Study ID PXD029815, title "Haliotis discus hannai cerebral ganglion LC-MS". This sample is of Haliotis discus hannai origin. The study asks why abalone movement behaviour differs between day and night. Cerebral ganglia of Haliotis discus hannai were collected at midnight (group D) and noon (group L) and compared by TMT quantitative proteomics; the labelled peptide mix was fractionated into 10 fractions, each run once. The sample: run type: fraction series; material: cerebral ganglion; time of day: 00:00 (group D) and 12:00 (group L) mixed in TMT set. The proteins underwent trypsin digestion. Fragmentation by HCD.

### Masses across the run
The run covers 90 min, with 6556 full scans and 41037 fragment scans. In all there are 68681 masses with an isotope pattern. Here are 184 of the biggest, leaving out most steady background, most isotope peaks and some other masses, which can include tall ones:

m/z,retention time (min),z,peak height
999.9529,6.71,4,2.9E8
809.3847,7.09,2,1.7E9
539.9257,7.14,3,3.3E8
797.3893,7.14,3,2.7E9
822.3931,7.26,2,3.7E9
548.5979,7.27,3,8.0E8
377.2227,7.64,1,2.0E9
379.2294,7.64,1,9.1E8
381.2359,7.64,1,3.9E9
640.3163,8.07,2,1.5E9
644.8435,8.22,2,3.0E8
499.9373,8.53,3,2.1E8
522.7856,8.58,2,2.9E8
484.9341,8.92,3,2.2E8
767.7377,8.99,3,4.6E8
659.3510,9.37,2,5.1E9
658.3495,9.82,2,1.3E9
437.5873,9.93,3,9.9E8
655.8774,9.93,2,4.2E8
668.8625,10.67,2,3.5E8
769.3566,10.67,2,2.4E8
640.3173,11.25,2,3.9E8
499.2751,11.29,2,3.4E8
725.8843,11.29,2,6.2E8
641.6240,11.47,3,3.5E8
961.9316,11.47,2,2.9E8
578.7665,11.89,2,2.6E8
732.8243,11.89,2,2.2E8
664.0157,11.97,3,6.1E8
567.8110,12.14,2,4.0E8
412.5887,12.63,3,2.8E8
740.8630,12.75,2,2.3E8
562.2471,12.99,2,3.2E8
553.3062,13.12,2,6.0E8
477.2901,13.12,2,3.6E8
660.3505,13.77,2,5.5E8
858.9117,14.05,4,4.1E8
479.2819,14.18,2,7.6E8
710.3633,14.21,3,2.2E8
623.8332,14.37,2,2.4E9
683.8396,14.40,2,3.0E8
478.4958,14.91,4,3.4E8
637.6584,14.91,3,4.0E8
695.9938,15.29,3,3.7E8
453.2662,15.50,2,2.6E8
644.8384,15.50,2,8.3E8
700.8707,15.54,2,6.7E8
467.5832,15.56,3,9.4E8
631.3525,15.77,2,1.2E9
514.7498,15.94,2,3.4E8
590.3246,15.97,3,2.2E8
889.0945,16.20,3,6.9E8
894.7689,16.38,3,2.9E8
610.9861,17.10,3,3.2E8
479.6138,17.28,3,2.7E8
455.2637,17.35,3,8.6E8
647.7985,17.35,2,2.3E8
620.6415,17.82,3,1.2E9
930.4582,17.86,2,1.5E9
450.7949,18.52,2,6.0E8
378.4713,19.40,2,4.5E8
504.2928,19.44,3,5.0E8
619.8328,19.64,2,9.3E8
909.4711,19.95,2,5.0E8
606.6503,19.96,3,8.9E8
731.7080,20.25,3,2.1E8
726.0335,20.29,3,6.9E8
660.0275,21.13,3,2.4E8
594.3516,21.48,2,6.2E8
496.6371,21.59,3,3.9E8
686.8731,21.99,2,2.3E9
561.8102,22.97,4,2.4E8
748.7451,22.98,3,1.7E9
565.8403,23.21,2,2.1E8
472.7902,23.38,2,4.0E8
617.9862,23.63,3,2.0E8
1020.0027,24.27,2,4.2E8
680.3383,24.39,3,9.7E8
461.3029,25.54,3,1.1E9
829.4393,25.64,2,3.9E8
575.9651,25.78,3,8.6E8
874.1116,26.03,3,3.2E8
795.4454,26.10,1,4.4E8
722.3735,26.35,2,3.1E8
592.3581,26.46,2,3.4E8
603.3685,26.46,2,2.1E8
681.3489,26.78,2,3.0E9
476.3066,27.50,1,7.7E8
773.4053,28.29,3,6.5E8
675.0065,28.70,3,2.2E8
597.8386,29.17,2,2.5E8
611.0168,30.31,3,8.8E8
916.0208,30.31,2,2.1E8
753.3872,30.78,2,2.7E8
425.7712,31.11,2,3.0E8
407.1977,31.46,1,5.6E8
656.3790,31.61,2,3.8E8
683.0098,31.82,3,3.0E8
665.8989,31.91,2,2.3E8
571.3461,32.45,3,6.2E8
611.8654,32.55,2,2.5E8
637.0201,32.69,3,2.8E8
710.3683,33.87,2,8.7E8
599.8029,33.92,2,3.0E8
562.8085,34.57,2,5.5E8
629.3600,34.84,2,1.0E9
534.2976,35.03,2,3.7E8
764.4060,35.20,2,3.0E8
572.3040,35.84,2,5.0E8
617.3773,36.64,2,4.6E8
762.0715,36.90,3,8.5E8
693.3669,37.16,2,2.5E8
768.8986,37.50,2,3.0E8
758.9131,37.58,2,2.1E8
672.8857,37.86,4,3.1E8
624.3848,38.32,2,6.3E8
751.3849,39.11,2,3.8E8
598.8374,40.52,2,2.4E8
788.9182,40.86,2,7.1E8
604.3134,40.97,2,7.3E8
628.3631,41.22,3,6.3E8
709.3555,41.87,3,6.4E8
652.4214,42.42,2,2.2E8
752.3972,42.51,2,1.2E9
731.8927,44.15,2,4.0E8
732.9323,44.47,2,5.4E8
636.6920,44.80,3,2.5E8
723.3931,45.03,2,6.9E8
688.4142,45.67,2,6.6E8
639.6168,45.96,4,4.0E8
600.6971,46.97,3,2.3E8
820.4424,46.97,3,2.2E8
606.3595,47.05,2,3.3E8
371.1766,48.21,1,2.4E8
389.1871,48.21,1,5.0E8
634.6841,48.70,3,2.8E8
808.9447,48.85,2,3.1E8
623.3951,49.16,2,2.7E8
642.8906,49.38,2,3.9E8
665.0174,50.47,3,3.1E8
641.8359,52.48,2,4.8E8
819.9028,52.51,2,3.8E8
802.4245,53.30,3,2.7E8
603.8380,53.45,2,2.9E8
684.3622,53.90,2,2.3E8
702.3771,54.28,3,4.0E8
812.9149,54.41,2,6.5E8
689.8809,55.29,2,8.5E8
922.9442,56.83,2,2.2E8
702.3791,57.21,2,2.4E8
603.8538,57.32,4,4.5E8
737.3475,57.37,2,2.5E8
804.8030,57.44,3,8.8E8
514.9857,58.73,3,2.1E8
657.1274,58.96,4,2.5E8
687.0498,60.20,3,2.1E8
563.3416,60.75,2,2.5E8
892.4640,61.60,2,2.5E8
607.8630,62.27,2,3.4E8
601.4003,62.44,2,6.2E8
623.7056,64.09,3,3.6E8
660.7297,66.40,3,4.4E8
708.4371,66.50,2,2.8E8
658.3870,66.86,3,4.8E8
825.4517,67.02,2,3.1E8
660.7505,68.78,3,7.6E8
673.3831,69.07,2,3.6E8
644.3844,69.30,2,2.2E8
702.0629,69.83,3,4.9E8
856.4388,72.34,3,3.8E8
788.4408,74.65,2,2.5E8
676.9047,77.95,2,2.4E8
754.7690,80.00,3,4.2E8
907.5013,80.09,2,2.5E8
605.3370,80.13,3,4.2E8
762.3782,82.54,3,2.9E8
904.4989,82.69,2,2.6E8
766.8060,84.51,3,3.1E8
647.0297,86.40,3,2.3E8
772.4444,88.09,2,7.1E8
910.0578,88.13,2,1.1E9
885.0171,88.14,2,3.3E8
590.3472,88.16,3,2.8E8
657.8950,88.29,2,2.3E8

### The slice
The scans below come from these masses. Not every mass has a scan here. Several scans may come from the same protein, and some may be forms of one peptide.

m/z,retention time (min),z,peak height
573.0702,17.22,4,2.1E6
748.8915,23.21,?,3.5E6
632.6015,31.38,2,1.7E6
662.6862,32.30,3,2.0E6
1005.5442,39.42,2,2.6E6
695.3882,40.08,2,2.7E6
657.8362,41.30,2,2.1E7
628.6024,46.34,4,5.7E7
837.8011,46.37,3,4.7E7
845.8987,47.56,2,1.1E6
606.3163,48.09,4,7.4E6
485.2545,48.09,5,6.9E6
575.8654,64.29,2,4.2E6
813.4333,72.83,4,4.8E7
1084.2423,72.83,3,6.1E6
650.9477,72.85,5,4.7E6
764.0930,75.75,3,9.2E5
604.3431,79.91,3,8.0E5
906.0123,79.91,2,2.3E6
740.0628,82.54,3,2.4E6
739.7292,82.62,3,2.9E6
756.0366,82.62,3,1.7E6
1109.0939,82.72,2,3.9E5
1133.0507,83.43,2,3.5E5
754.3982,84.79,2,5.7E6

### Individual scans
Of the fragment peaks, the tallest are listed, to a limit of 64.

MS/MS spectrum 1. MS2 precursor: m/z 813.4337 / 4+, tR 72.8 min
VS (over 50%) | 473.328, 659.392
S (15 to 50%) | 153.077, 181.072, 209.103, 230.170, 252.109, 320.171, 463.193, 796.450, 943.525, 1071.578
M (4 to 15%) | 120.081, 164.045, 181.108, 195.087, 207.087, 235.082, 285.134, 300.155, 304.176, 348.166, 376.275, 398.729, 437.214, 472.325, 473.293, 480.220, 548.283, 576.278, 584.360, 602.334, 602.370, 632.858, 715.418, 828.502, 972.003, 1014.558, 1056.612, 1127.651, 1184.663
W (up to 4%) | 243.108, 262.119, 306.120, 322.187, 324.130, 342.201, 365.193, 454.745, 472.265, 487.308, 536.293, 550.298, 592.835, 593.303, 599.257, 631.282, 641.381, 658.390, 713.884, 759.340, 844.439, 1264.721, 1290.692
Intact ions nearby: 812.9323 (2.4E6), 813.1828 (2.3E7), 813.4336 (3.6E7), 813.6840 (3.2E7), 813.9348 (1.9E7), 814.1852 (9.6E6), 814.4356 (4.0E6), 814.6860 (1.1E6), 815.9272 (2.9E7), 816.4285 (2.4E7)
Shortlist:
* (+229.16)-M(+15.99)GELQSDK(+229.16)TAGGFQQIAAFHGEPK(+229.16)	strong, 90%
Fragment ions: 473.33 y2, 659.39 y4, 796.45 y5, 230.17 whole tag, 943.53 y6, 398.73 y5^2, 376.28 y1, 120.08 immonium F, 602.37 y3, 584.36 y3-18, 1014.56 y7, 300.16 int. GEL, 306.12 int. HGE-18, 472.27 y6^2, 262.12 int. GGF, 324.13 int. HGE, 641.38 y4-18

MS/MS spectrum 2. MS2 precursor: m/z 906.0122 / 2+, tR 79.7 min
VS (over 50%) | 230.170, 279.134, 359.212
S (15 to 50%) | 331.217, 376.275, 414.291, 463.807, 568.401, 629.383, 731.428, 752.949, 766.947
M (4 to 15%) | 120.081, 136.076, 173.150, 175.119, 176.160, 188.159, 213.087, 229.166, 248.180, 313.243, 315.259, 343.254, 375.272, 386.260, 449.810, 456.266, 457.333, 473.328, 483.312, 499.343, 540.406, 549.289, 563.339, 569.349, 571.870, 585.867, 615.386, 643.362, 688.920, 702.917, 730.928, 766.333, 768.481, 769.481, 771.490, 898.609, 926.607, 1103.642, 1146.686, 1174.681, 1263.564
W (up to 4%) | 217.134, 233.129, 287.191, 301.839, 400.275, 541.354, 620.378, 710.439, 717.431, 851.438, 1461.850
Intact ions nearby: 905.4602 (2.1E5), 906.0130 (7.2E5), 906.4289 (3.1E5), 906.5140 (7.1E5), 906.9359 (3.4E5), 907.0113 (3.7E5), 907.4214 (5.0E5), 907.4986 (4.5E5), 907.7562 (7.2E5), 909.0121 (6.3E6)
Shortlist:
* (+229.16)-EPLK(+229.16)PFSFGAPY	very strong, 99%
Fragment ions: 230.17 whole tag, 279.13 y2, 359.21 b1, 731.43 b9^2, 331.22 a1, 766.95 b10^2, 568.40 int. PLK(+229.16), 629.38 b7^2, 926.61 b4, 702.92 b8^2, 585.87 b6^2, 136.08 immonium Y, 569.35 b3, 120.08 immonium F, 456.27 b2, 898.61 a4, 1461.85 b9, 541.35 a3, 620.38 b7-18^2

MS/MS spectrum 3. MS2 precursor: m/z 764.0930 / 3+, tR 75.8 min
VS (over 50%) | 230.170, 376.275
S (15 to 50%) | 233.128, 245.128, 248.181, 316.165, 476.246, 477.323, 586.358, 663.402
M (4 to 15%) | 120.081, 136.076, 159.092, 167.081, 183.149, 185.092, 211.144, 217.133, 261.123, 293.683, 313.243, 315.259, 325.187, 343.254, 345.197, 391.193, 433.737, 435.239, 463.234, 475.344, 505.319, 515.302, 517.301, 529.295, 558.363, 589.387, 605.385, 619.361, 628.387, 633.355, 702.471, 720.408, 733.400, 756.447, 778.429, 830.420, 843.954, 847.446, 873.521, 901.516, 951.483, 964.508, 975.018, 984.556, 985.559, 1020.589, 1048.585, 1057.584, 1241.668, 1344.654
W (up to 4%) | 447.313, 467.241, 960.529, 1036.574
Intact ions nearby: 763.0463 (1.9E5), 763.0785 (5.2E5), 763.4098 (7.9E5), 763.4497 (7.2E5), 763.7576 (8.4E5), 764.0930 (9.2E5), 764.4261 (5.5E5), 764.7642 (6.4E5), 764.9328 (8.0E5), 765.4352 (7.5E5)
Shortlist:
* (+229.16)-DLGLQLDSHDFDLNVK(+229.16) via the M+3 peak	strong, 90%
Fragment ions: 230.17 whole tag, 376.28 y1, 120.08 immonium F, 515.30 b3, 985.56 b7 13C, 475.34 y2, 628.39 b4, 589.39 y3, 756.45 b5, 984.56 b7, 345.20 b1, 702.47 y4

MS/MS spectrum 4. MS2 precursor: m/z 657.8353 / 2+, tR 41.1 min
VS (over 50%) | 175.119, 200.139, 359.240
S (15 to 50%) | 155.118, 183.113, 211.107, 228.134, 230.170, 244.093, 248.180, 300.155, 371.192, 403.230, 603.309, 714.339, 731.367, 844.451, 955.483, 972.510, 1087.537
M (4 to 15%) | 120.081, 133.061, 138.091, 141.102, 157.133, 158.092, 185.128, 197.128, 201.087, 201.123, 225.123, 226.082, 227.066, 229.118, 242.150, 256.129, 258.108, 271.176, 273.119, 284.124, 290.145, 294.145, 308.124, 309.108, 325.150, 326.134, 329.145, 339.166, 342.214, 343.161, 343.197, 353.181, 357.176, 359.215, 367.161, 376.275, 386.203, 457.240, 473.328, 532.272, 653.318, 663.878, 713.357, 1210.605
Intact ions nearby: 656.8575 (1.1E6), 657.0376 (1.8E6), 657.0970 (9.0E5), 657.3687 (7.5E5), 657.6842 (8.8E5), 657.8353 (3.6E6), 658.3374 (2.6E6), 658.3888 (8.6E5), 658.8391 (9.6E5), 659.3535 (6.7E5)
Shortlist:
* NLDQLQAEIDR	very strong, 99%
Fragment ions: 200.14 a2, 175.12 y1, 603.31 y5, 228.13 b2, 731.37 y6, 844.45 y7, 1087.54 y9, 211.11 b2-17, 244.09 int. DQ, 403.23 y3, 972.51 y8, 714.34 y6-17, 955.48 y8-17, 532.27 y4, 158.09 y1-17, 343.16 b3, 273.12 y2-17, 357.18 int. LDQ, 713.36 y6-18, 290.15 y2, 242.15 int. QL, 326.13 b3-17, 329.15 int. QAE, 229.12 int. LD, 386.20 y3-17, 325.15 b3-18, 201.12 int. LD-28, 201.09 int. AE

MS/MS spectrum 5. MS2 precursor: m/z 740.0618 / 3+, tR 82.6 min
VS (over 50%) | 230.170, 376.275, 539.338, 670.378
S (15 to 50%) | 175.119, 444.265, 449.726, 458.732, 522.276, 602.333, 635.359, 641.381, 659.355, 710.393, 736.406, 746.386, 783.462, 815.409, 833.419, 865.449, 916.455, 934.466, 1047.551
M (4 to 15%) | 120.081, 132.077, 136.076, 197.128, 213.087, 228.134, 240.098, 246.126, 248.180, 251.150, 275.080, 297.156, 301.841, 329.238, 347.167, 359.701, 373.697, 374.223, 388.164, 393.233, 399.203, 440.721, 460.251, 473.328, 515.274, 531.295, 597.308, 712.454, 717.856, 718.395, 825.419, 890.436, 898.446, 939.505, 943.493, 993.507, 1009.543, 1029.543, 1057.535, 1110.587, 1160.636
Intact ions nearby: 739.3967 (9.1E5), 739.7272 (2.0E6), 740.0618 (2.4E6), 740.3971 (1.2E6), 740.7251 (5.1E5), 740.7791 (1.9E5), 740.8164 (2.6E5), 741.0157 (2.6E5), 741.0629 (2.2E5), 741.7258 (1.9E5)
Shortlist:
* (+229.16)-YEITEQLTALDLHIGDR via the M+2 peak	strong, 90%
Fragment ions: 230.17 whole tag, 522.28 b2, 635.36 b3, 175.12 y1, 710.39 y6, 736.41 b4, 865.45 b5, 993.51 b6, 718.40 b4-18, 825.42 y7, 460.25 y4, 597.31 y5, 347.17 y3, 136.08 immonium Y, 1009.54 y9, 1110.59 y10, 393.23 b1

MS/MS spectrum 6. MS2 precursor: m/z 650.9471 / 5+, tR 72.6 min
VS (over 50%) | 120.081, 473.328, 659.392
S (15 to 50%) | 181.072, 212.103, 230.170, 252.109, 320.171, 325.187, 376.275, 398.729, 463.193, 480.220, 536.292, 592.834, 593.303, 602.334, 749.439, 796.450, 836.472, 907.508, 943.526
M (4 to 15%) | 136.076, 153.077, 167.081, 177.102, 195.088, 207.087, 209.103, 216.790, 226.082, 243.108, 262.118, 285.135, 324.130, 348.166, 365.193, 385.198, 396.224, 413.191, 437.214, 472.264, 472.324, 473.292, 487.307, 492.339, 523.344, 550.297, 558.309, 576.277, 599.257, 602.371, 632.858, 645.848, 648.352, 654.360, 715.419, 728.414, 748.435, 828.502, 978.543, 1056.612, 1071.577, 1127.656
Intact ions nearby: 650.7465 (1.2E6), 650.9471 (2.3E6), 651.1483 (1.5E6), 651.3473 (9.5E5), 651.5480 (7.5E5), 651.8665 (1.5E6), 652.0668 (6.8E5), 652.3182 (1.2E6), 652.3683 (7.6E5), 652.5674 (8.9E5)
Same neutral mass as scan 1, at another charge and at about the same time. Recurring here: that scan's y1, y2, y3, y4, y5, y5^2, y6 and y6^2.
Shortlist:
* (+229.16)-M(+15.99)GELQSDK(+229.16)TAGGFQQIAAFHGEPK(+229.16)	strong, 90%
Fragment ions: 473.33 y2, 659.39 y4, 120.08 immonium F, 230.17 whole tag, 398.73 y5^2, 376.28 y1, 943.53 y6, 796.45 y5, 602.37 y3, 472.26 y6^2, 262.12 int. GGF, 324.13 int. HGE, 413.19 int. AFHG

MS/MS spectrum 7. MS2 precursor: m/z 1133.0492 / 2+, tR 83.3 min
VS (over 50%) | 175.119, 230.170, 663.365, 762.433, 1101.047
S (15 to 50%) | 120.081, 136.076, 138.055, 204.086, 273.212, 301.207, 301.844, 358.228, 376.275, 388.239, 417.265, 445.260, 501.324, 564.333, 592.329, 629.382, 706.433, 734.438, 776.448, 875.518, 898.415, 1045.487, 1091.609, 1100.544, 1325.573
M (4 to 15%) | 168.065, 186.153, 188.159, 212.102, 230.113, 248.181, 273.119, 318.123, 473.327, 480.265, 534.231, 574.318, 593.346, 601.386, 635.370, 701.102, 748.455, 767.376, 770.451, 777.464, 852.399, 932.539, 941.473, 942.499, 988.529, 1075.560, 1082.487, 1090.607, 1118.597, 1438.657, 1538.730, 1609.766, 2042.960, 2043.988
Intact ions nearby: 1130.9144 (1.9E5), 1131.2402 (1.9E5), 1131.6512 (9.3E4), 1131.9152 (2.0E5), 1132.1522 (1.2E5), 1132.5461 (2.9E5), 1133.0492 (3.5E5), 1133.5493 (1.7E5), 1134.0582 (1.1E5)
Shortlist:
* (+229.16)-AGSFAVLGGETEM(+15.99)AFNFDR via the M+1 peak	very strong, 99%
Fragment ions: 230.17 whole tag, 663.37 b5, 1101.05 precursor-64^2 13C, 175.12 y1, 762.43 b6, 592.33 b4, 445.26 b3, 564.33 a4, 875.52 b7, 1100.54 precursor-64^2, 301.21 b1, 273.21 a1, 1325.57 y12-64, 358.23 b2, 417.27 a3, 1091.61 a10 13C, 120.08 immonium F, 734.44 a6, 635.37 a5, 1438.66 y13-64, 534.23 y4-17, 273.12 y2-17, 852.40 y7-64, 574.32 b4-18, 1090.61 a10, 1118.60 b10, 1082.49 y9-64, 932.54 b8

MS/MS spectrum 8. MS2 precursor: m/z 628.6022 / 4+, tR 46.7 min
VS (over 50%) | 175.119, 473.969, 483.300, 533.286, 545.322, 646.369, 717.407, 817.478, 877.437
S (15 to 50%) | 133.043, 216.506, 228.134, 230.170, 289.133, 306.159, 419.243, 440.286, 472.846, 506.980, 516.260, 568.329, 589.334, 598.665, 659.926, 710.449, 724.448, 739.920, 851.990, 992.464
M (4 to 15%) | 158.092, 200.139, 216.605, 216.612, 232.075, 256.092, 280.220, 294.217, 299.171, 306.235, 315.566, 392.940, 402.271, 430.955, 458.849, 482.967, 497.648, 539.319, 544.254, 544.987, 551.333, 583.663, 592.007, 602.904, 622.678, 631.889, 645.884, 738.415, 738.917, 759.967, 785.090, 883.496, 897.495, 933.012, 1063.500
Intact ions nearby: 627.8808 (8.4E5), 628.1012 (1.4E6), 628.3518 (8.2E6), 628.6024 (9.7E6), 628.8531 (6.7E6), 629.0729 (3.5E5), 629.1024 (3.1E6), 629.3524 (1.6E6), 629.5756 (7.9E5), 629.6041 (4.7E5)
Shortlist:
* (+229.16)-K(+229.16)K(+229.16)PYNEADC(+57.02)AINLMR via the M+1 peak	very strong, 99%
Fragment ions: 545.32 b8^3, 533.29 y4, 646.37 y5, 483.30 b6^3, 817.48 b8^2, 877.44 y7, 717.41 y6, 175.12 y1, 230.17 whole tag, 440.29 b5^3, 992.46 y8, 659.93 b5^2, 724.45 b6^2, 516.26 y4-17, 419.24 y3, 598.67 b9^3, 506.98 b7^3, 289.13 y2-17, 472.85 b2^2, 228.13 int. IN, 133.04 immonium C(cam), 306.16 y2, 897.50 b9^2, 1063.50 y9, 158.09 y1-17, 759.97 b7^2, 933.01 b10^2, 294.22 b1^2, 602.90 b4^2, 200.14 int. IN-28, 402.27 b4^3, 232.08 int. C(+57.02)A, 315.57 b2^3, 299.17 int. AIN

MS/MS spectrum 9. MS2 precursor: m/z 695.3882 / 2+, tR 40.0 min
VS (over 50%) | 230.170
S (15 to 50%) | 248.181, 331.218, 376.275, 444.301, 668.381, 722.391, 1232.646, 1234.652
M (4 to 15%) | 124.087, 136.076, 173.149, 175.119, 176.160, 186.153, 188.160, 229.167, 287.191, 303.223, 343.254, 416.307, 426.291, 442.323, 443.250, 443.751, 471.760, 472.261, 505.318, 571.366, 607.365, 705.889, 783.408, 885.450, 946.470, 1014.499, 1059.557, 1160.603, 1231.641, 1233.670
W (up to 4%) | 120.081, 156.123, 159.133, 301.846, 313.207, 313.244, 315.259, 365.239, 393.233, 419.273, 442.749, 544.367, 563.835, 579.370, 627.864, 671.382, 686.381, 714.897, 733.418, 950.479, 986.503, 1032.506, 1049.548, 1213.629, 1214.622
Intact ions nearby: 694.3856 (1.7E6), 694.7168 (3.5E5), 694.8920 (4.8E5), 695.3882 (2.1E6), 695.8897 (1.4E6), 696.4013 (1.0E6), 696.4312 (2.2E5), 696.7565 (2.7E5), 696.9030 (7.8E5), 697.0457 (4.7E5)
Shortlist:
* (+229.16)-TLYDYEK(+229.16)	very strong, 99%
Fragment ions: 230.17 whole tag, 376.28 y1, 722.39 b4, 668.38 y3, 331.22 b1, 444.30 b2, 303.22 a1, 783.41 y4, 505.32 y2, 946.47 y5, 607.37 b3, 416.31 a2, 1059.56 y6, 885.45 b5, 1014.50 b6, 136.08 immonium Y, 426.29 b2-18, 579.37 a3, 686.38 precursor-18^2, 986.50 a6

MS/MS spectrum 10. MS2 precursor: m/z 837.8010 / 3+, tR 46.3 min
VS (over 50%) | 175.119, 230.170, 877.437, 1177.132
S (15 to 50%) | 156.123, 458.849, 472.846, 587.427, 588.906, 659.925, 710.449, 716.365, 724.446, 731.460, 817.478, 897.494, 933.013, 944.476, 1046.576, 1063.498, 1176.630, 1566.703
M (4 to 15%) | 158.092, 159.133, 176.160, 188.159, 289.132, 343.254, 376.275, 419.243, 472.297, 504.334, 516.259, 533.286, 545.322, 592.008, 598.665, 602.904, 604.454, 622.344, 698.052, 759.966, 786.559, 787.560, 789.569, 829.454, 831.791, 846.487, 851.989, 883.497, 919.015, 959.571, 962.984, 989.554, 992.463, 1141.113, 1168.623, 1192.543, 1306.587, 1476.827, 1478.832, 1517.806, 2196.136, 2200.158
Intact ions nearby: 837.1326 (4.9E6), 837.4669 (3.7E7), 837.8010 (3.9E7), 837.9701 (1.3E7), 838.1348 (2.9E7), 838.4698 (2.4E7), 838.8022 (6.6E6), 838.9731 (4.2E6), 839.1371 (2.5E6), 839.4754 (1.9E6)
Shortlist:
* (+229.16)-K(+229.16)K(+229.16)PYNEADC(+57.02)AINLMR via the M+1 peak	very strong, 99%
Fragment ions: 230.17 whole tag, 877.44 y7, 175.12 y1, 817.48 b8^2, 1566.70 y13, 587.43 b1, 472.85 b2^2, 933.01 b10^2, 724.45 b6^2, 897.49 b9^2, 1046.58 b12^2, 659.93 b5^2, 1063.50 y9, 831.79 precursor-17^3, 989.55 b11^2, 289.13 y2-17, 992.46 y8, 1192.54 y10, 516.26 y4-17, 1306.59 y11, 759.97 b7^2, 533.29 y4, 602.90 b4^2, 419.24 y3, 158.09 y1-17

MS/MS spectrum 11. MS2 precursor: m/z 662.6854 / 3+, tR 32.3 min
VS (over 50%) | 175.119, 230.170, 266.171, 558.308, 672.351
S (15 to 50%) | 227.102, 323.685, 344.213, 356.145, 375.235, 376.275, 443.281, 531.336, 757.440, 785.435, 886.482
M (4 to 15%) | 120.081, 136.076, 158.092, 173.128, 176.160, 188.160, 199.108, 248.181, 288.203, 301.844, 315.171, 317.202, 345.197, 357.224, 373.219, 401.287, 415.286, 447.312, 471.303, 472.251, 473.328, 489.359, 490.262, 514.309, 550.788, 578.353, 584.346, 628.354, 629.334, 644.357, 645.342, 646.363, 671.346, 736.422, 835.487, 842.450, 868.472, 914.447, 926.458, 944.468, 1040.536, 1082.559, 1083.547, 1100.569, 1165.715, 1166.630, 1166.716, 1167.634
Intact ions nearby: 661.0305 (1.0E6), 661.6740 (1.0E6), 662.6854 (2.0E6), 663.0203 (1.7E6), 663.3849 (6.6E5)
Shortlist:
* (+229.16)-NVDNLTPEEVN(+0.98)SLRR	very strong, 99%
Fragment ions: 672.35 b4, 230.17 whole tag, 266.17 y4^2, 175.12 y1, 558.31 b3, 785.44 b5, 323.69 y5^2, 344.21 b1, 443.28 b2, 531.34 y4, 227.10 int. PE, 886.48 b6, 356.15 int. PEE, 757.44 a5, 514.31 y4-17, 550.79 y9^2, 199.11 int. TP, 629.33 y5-17, 158.09 y1-17, 646.36 y5, 868.47 b6-18, 373.22 y6^2, 1083.55 y9-17, 357.22 int. SLR, 415.29 a2, 644.36 a4, 628.35 y5-18, 1082.56 y9-18, 472.25 int. N(+0.98)SLR, 315.17 y5-17^2, 1100.57 y9

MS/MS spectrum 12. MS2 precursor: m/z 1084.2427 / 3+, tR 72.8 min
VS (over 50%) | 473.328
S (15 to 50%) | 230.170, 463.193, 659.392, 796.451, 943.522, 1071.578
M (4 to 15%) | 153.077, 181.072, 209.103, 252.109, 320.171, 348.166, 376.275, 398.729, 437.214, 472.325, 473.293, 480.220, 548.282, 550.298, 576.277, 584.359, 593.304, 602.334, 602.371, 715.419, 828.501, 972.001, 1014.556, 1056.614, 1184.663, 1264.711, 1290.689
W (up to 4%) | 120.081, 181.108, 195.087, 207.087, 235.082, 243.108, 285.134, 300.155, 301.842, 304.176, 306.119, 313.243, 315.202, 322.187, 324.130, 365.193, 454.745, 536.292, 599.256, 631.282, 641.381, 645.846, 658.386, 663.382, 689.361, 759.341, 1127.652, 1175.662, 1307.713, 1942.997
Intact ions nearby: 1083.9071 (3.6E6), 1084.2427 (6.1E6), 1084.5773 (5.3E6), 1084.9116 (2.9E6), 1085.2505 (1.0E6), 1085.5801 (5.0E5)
Same neutral mass as scan 1, at another charge and at about the same time. Shared peaks include scan 1's y1, y2, y3, y4, y5, y5^2, y6 and y7.
Shortlist:
* (+229.16)-M(+15.99)GELQSDK(+229.16)TAGGFQQIAAFHGEPK(+229.16)	strong, 90%
Fragment ions: 473.33 y2, 659.39 y4, 230.17 whole tag, 796.45 y5, 943.52 y6, 376.28 y1, 398.73 y5^2, 602.37 y3, 584.36 y3-18, 1014.56 y7, 473.29 int. DK(+229.16), 324.13 int. HGE, 285.13 int. FH, 306.12 int. HGE-18, 195.09 int. HG, 300.16 int. GEL, 120.08 immonium F, 641.38 y4-18

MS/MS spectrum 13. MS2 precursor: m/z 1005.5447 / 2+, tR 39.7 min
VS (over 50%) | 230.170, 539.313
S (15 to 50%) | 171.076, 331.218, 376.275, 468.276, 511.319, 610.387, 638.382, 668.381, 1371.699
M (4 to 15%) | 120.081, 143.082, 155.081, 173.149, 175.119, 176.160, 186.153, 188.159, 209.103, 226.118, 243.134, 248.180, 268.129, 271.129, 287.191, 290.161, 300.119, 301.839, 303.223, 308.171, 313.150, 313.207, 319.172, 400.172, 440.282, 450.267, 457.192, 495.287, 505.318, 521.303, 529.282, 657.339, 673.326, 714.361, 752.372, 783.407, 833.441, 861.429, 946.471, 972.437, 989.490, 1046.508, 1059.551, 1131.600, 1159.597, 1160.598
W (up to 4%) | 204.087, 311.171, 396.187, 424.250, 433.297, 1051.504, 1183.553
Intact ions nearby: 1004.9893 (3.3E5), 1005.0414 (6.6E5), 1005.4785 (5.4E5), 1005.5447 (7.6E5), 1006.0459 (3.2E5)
Shortlist:
* (+229.16)-THAVPNTLYDYEK(+229.16) via the M+1 peak	very strong, 99%
Fragment ions: 539.31 b3, 230.17 whole tag, 638.38 b4, 468.28 b2, 668.38 y3, 376.28 y1, 1371.70 y9, 331.22 b1, 511.32 a3, 610.39 a4, 440.28 a2, 505.32 y2, 303.22 a1, 783.41 y4, 946.47 y5, 209.10 int. HA, 450.27 b2-18, 313.15 int. PNT, 1160.60 y7, 308.17 int. HAV, 1059.55 y6, 521.30 b3-18, 311.17 int. VPN

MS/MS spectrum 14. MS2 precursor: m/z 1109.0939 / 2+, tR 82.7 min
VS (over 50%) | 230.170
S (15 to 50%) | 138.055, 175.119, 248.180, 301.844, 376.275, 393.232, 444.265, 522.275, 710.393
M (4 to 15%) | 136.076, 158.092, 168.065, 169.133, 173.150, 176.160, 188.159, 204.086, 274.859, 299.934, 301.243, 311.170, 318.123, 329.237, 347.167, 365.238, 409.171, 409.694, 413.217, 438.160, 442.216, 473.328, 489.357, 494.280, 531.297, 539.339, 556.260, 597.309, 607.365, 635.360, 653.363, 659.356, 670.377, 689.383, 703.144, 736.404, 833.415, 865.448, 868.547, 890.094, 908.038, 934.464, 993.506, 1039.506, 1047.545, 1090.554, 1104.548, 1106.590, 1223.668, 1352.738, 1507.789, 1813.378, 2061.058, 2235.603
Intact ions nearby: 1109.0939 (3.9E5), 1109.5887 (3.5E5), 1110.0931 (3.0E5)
Shortlist:
* (+229.16)-YEITEQLTALDLHIGDR via the M+1 peak	very strong, 99%
Fragment ions: 230.17 whole tag, 522.28 b2, 710.39 y6, 175.12 y1, 393.23 b1, 635.36 b3, 993.51 b6, 494.28 a2, 865.45 b5, 158.09 y1-17, 365.24 a1, 1106.59 b7, 736.40 b4, 607.37 a3, 597.31 y5, 1223.67 y11, 136.08 immonium Y, 347.17 y3

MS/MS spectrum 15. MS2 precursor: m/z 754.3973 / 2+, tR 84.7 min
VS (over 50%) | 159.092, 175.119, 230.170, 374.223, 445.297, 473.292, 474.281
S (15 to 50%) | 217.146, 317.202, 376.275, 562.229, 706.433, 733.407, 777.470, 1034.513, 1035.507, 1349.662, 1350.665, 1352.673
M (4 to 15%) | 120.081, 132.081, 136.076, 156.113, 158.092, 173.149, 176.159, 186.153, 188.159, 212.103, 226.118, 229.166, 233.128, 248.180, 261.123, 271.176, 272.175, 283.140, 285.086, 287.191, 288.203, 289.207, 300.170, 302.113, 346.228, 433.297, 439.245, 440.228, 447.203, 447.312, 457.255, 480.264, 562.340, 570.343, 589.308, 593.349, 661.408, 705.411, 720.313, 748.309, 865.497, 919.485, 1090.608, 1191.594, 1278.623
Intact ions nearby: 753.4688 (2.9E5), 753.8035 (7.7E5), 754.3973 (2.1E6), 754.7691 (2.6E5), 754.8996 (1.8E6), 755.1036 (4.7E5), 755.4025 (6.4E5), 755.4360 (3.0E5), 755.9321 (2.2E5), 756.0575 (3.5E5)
Shortlist:
* (+229.16)-SGVPYWDWLR	very strong, 99%
Fragment ions: 474.28 y3, 473.29 b3, 230.17 whole tag, 445.30 a3, 374.22 b2, 175.12 y1, 159.09 immonium W, 1035.51 y7, 1034.51 b7, 562.23 int. PYWD, 733.41 b5, 317.20 b1, 261.12 int. PY, 302.11 int. WD, 271.18 y2-17, 705.41 a5, 272.18 int. WL-28, 233.13 int. PY-28, 1191.59 y9, 289.21 a1, 158.09 y1-17, 457.26 y3-17, 346.23 a2, 136.08 immonium Y, 447.20 int. PYW, 589.31 y4, 288.20 y2, 300.17 int. WL, 748.31 int. PYWDW, 919.49 b6, 570.34 b4

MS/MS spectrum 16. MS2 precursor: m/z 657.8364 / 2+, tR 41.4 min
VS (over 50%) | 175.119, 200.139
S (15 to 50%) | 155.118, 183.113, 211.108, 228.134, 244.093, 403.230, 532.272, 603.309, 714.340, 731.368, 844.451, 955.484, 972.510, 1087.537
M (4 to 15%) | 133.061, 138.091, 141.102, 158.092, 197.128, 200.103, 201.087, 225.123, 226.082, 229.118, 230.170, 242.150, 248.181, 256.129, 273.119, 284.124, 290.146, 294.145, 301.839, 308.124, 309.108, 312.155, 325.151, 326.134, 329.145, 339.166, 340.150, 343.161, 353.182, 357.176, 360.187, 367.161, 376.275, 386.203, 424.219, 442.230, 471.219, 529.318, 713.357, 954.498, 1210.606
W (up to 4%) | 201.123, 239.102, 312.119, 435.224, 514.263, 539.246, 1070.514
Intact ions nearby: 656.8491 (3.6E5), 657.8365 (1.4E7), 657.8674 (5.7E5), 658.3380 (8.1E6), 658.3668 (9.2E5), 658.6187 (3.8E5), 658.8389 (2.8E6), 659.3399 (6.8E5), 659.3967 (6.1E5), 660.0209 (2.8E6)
Same precursor as scan 4 and at about the same time. Shared peaks include scan 4's y2, y3, y4, y5, y6, y7, y8 and y9.
Shortlist:
* NLDQLQAEIDR	very strong, 99%
Fragment ions: 200.14 a2, 175.12 y1, 731.37 y6, 228.13 b2, 603.31 y5, 1087.54 y9, 844.45 y7, 244.09 int. DQ, 211.11 b2-17, 972.51 y8, 403.23 y3, 714.34 y6-17, 955.48 y8-17, 532.27 y4, 273.12 y2-17, 343.16 b3, 713.36 y6-18, 357.18 int. LDQ, 290.15 y2, 242.15 int. QL, 326.13 b3-17, 329.15 int. QAE, 158.09 y1-17, 229.12 int. LD, 325.15 b3-18, 386.20 y3-17, 954.50 y8-18, 201.09 int. AE, 200.10 int. QA, 442.23 int. LQAE, 471.22 b4, 201.12 int. LD-28, 514.26 y4-18, 1070.51 y9-17

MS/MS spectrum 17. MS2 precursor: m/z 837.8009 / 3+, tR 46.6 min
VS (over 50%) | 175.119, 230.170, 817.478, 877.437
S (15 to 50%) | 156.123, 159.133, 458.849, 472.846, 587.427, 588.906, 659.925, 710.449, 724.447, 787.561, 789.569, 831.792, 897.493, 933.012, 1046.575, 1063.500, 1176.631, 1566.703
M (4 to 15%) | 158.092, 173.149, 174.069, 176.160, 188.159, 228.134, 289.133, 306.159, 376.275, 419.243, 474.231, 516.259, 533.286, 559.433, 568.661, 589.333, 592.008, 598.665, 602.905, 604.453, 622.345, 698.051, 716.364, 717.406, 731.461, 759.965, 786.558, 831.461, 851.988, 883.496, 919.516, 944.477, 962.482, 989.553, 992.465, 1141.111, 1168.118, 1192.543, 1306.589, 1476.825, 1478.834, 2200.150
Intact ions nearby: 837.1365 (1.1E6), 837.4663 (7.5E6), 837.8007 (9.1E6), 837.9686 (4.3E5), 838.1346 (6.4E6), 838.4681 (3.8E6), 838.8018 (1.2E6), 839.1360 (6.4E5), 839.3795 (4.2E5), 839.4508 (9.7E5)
Shortlist:
* (+229.16)-K(+229.16)K(+229.16)PYNEADC(+57.02)AINLMR via the M+1 peak	very strong, 99%
Fragment ions: 230.17 whole tag, 877.44 y7, 175.12 y1, 817.48 b8^2, 1566.70 y13, 472.85 b2^2, 933.01 b10^2, 724.45 b6^2, 1046.58 b12^2, 1063.50 y9, 587.43 b1, 831.79 precursor-17^3, 659.93 b5^2, 897.49 b9^2, 992.47 y8, 289.13 y2-17, 989.55 b11^2, 516.26 y4-17, 717.41 y6, 1306.59 y11, 759.97 b7^2, 533.29 y4, 831.46 precursor-18^3, 306.16 y2, 158.09 y1-17, 1192.54 y10, 559.43 a1, 602.91 b4^2, 419.24 y3, 962.48 y14^2, 228.13 int. IN

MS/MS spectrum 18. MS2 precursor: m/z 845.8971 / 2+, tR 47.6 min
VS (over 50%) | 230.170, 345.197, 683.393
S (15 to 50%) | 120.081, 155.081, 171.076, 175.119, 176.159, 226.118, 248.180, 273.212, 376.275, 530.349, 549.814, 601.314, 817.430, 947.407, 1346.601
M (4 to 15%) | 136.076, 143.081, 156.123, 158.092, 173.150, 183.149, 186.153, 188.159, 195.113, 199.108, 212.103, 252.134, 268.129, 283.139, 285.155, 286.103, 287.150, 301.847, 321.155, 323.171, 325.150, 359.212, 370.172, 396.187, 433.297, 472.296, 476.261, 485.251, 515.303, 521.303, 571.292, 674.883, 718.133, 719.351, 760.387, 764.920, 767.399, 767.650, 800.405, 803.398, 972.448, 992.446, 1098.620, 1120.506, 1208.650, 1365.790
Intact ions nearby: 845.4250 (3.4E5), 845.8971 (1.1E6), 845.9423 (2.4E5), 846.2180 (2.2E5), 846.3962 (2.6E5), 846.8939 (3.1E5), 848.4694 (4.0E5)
Shortlist:
* (+229.16)-DPEQGSESFFYR	very strong, 99%
Fragment ions: 230.17 whole tag, 345.20 b1, 1346.60 y11, 175.12 y1, 120.08 immonium F, 136.08 immonium Y, 719.35 y5, 571.29 b3, 158.09 y1-17, 1120.51 y9, 992.45 y8, 972.45 b7, 321.16 y2-17, 485.25 y3

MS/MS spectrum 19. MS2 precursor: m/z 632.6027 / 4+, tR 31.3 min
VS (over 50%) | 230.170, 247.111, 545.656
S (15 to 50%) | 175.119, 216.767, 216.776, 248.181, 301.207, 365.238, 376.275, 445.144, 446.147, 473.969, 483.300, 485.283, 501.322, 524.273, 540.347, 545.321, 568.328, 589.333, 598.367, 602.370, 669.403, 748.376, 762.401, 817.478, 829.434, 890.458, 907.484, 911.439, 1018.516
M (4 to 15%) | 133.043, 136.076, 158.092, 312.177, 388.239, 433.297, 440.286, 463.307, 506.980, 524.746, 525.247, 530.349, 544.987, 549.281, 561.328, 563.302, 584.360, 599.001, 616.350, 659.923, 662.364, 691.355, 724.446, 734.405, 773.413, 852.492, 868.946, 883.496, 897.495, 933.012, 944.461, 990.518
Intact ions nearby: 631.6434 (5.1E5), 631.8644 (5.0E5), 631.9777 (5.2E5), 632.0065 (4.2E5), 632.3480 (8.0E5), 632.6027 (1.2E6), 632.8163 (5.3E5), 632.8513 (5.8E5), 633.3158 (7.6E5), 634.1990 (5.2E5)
Shortlist:
* (+229.16)-K(+229.16)K(+229.16)PYNEADC(+57.02)AINLM(+15.99)R via the M+1 peak	very strong, 99%
Fragment ions: 230.17 whole tag, 545.66 b8^3 13C, 485.28 y4-64, 545.32 b8^3, 175.12 y1, 598.37 y5-64, 483.30 b6^3, 817.48 b8^2, 669.40 y6-64, 829.43 y7-64, 549.28 y4, 944.46 y8-64, 616.35 precursor-64^4, 440.29 b5^3, 506.98 b7^3, 724.45 b6^2, 133.04 immonium C(cam), 662.36 y5, 897.50 b9^2, 659.92 b5^2, 158.09 y1-17, 933.01 b10^2, 136.08 immonium Y

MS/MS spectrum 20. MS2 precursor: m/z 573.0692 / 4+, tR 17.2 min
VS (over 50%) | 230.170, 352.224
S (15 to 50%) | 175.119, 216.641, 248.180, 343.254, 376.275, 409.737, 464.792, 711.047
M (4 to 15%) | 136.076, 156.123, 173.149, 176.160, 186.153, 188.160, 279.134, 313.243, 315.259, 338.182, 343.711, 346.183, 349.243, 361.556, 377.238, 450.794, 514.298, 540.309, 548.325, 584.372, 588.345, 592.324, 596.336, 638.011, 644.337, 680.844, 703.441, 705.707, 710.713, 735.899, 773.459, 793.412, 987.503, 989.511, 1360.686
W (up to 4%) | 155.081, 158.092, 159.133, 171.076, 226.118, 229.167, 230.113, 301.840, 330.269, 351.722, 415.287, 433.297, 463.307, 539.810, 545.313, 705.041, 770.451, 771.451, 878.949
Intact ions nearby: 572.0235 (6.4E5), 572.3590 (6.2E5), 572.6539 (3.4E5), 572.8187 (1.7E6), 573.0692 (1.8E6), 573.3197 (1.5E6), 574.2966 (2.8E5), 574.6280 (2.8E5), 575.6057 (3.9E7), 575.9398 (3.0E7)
Shortlist:
* (+229.16)-FHGK(+229.16)PGLC(+57.02)DDNGRK(+229.16) via the M+1 peak	very strong, 99%
Fragment ions: 230.17 whole tag, 352.22 y4^2, 376.28 y1, 409.74 y5^2, 464.79 b4^2, 680.84 y10^2, 377.24 b1, 349.24 a1, 638.01 y13^3, 793.41 b10^2, 514.30 b2, 735.90 b9^2, 1360.69 y10, 592.32 y12^3, 343.71 y4-17^2, 703.44 y4, 361.56 b6^3, 878.95 b12^2

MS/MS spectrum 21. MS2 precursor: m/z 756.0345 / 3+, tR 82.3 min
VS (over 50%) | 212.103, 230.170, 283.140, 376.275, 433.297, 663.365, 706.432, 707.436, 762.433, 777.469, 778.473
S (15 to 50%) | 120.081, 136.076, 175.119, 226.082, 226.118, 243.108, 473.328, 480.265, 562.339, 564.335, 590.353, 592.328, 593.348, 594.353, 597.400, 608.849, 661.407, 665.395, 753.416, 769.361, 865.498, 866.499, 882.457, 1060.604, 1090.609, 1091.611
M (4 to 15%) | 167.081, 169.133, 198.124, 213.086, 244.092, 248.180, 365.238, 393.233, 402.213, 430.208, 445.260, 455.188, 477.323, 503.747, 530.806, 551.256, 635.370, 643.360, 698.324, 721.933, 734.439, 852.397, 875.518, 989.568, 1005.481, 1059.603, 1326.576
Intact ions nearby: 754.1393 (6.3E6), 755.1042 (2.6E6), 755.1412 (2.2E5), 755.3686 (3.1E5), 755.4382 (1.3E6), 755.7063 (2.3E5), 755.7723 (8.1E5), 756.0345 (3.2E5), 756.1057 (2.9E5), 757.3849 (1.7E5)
Shortlist:
* (+229.16)-AGSFAVLGGETEM(+15.99)AFNFDR via the M+2 peak	very strong, 99%
Fragment ions: 230.17 whole tag, 663.37 b5, 762.43 b6, 175.12 y1, 592.33 b4, 120.08 immonium F, 226.08 int. GGE-18, 564.34 a4, 769.36 y6, 989.57 b9, 635.37 a5, 445.26 b3, 698.32 y5, 551.26 y4, 244.09 int. GGE, 852.40 y7-64, 875.52 b7, 734.44 a6

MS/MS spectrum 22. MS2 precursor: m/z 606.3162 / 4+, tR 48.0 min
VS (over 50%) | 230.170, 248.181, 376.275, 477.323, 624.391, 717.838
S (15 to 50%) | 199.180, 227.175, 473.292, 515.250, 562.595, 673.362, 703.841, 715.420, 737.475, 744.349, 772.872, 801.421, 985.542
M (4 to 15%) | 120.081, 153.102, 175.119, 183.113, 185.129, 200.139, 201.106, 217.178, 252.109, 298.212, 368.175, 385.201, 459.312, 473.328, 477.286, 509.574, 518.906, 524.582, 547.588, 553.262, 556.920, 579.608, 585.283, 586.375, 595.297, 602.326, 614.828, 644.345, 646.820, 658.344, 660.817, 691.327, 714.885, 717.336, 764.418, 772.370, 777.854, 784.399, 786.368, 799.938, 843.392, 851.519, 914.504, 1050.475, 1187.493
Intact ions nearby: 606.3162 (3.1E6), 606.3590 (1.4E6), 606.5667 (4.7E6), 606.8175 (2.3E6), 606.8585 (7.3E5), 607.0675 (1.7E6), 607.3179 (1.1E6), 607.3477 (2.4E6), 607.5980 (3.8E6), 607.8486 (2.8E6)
Shortlist:
* (+229.16)-PMRPFDSEMNHNIFTK(+229.16)	very strong, 99%
Fragment ions: 717.84 b10^2, 624.39 y3, 477.32 y2, 376.28 y1, 230.17 whole tag, 562.60 b12^3, 737.48 y4, 385.20 int. MRP, 786.37 b11^2, 120.08 immonium F, 660.82 b9^2, 595.30 b8^2, 777.85 b11-17^2, 252.11 int. NH, 524.58 b11^3, 843.39 b12^2, 459.31 y2-18, 851.52 y5

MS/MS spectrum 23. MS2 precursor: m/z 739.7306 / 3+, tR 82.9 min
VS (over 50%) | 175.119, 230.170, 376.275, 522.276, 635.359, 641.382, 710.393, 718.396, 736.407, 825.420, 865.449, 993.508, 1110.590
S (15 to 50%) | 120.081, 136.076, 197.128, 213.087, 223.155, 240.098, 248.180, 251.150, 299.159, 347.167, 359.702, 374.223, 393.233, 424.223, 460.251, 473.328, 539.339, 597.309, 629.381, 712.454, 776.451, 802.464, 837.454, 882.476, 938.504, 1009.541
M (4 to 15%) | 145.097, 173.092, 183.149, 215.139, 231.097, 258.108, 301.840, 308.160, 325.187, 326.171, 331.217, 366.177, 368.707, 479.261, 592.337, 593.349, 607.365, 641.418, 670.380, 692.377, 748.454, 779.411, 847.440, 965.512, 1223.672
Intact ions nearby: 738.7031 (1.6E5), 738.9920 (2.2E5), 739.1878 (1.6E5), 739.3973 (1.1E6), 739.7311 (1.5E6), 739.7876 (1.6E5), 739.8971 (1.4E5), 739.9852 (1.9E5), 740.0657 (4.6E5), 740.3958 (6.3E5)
Shortlist:
* (+229.16)-YEITEQLTALDLHIGDR via the M+1 peak	very strong, 99%
Fragment ions: 522.28 b2, 635.36 b3, 710.39 y6, 230.17 whole tag, 865.45 b5, 736.41 b4, 993.51 b6, 175.12 y1, 1110.59 y10, 825.42 y7, 718.40 b4-18, 460.25 y4, 938.50 y8, 597.31 y5, 347.17 y3, 1009.54 y9, 136.08 immonium Y, 251.15 int. LH, 240.10 int. EQ-18, 223.16 int. LH-28, 197.13 int. IT-18, 299.16 y5^2, 213.09 int. TE-18, 393.23 b1, 837.45 a5, 366.18 int. DLH, 847.44 b5-18, 231.10 int. TE, 607.37 a3, 965.51 a6, 258.11 int. EQ, 479.26 int. LDLH, 692.38 y6-18, 173.09 int. TA, 1223.67 y11, 145.10 int. TA-28, 215.14 int. IT

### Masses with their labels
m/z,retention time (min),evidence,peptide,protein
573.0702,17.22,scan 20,(+229.16)-FHGK(+229.16)PGLC(+57.02)DDNGRK(+229.16) via the M+1 peak,Hemocyanin type 2 (A0A7R6MNQ8)
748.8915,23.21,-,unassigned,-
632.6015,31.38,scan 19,(+229.16)-K(+229.16)K(+229.16)PYNEADC(+57.02)AINLM(+15.99)R via the M+1 peak,Hemocyanin type 2 (A0A7R6MNQ8)
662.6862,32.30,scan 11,(+229.16)-NVDNLTPEEVN(+0.98)SLRR,Hemocyanin type 2 (A0A7R6MNQ8)
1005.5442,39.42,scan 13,(+229.16)-THAVPNTLYDYEK(+229.16) via the M+1 peak,Hemocyanin type 2 (A0A7R6MNQ8)
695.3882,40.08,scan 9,(+229.16)-TLYDYEK(+229.16),Hemocyanin type 2 (A0A7R6MNQ8)
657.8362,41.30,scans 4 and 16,NLDQLQAEIDR,Hemocyanin type 2 (A0A7R6MNQ8)
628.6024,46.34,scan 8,(+229.16)-K(+229.16)K(+229.16)PYNEADC(+57.02)AINLMR via the M+1 peak,Hemocyanin type 2 (A0A7R6MNQ8)
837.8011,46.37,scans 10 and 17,(+229.16)-K(+229.16)K(+229.16)PYNEADC(+57.02)AINLMR via the M+1 peak,Hemocyanin type 2 (A0A7R6MNQ8)
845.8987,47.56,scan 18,(+229.16)-DPEQGSESFFYR,Hemocyanin type 2 (A0A7R6MNQ8)
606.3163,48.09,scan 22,(+229.16)-PMRPFDSEMNHNIFTK(+229.16),Hemocyanin type 2 (A0A7R6MNQ8)
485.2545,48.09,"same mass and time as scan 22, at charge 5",(+229.16)-PMRPFDSEMNHNIFTK(+229.16),Hemocyanin type 2 (A0A7R6MNQ8)
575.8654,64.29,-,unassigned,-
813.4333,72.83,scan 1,(+229.16)-M(+15.99)GELQSDK(+229.16)TAGGFQQIAAFHGEPK(+229.16),Hemocyanin type 2 (A0A7R6MNQ8)
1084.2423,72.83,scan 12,(+229.16)-M(+15.99)GELQSDK(+229.16)TAGGFQQIAAFHGEPK(+229.16),Hemocyanin type 2 (A0A7R6MNQ8)
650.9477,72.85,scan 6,(+229.16)-M(+15.99)GELQSDK(+229.16)TAGGFQQIAAFHGEPK(+229.16),Hemocyanin type 2 (A0A7R6MNQ8)
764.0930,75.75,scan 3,(+229.16)-DLGLQLDSHDFDLNVK(+229.16) via the M+3 peak,Hemocyanin type 2 (A0A7R6MNQ8)
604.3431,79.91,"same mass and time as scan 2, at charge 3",(+229.16)-EPLK(+229.16)PFSFGAPY,Hemocyanin type 2 (A0A7R6MNQ8)
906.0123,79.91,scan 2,(+229.16)-EPLK(+229.16)PFSFGAPY,Hemocyanin type 2 (A0A7R6MNQ8)
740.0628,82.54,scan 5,(+229.16)-YEITEQLTALDLHIGDR via the M+2 peak,Hemocyanin type 2 (A0A7R6MNQ8)
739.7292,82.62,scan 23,(+229.16)-YEITEQLTALDLHIGDR via the M+1 peak,Hemocyanin type 2 (A0A7R6MNQ8)
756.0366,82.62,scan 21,(+229.16)-AGSFAVLGGETEM(+15.99)AFNFDR via the M+2 peak,Hemocyanin type 2 (A0A7R6MNQ8)
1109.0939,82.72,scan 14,(+229.16)-YEITEQLTALDLHIGDR via the M+1 peak,Hemocyanin type 2 (A0A7R6MNQ8)
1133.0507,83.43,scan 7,(+229.16)-AGSFAVLGGETEM(+15.99)AFNFDR via the M+1 peak,Hemocyanin type 2 (A0A7R6MNQ8)
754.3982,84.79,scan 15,(+229.16)-SGVPYWDWLR,Hemocyanin type 2 (A0A7R6MNQ8)

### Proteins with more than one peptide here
- Scans 1, 2, 3, 4, 5, 6, 7, 8, 9, 10, 11, 12, 13, 14, 15, 16, 17, 18, 19, 20, 21, 22 and 23: 14 peptides of Hemocyanin type 2 (A0A7R6MNQ8, Haliotis discus). These scans cover residues 818-832, 834-857, 1171-1187, 1270-1283, 1451-1465, 1562-1580, 1592-1607, 1732-1741, 1891-1902, 2304-2332, 2346-2356 and 2616-2627 of its 3426 residues.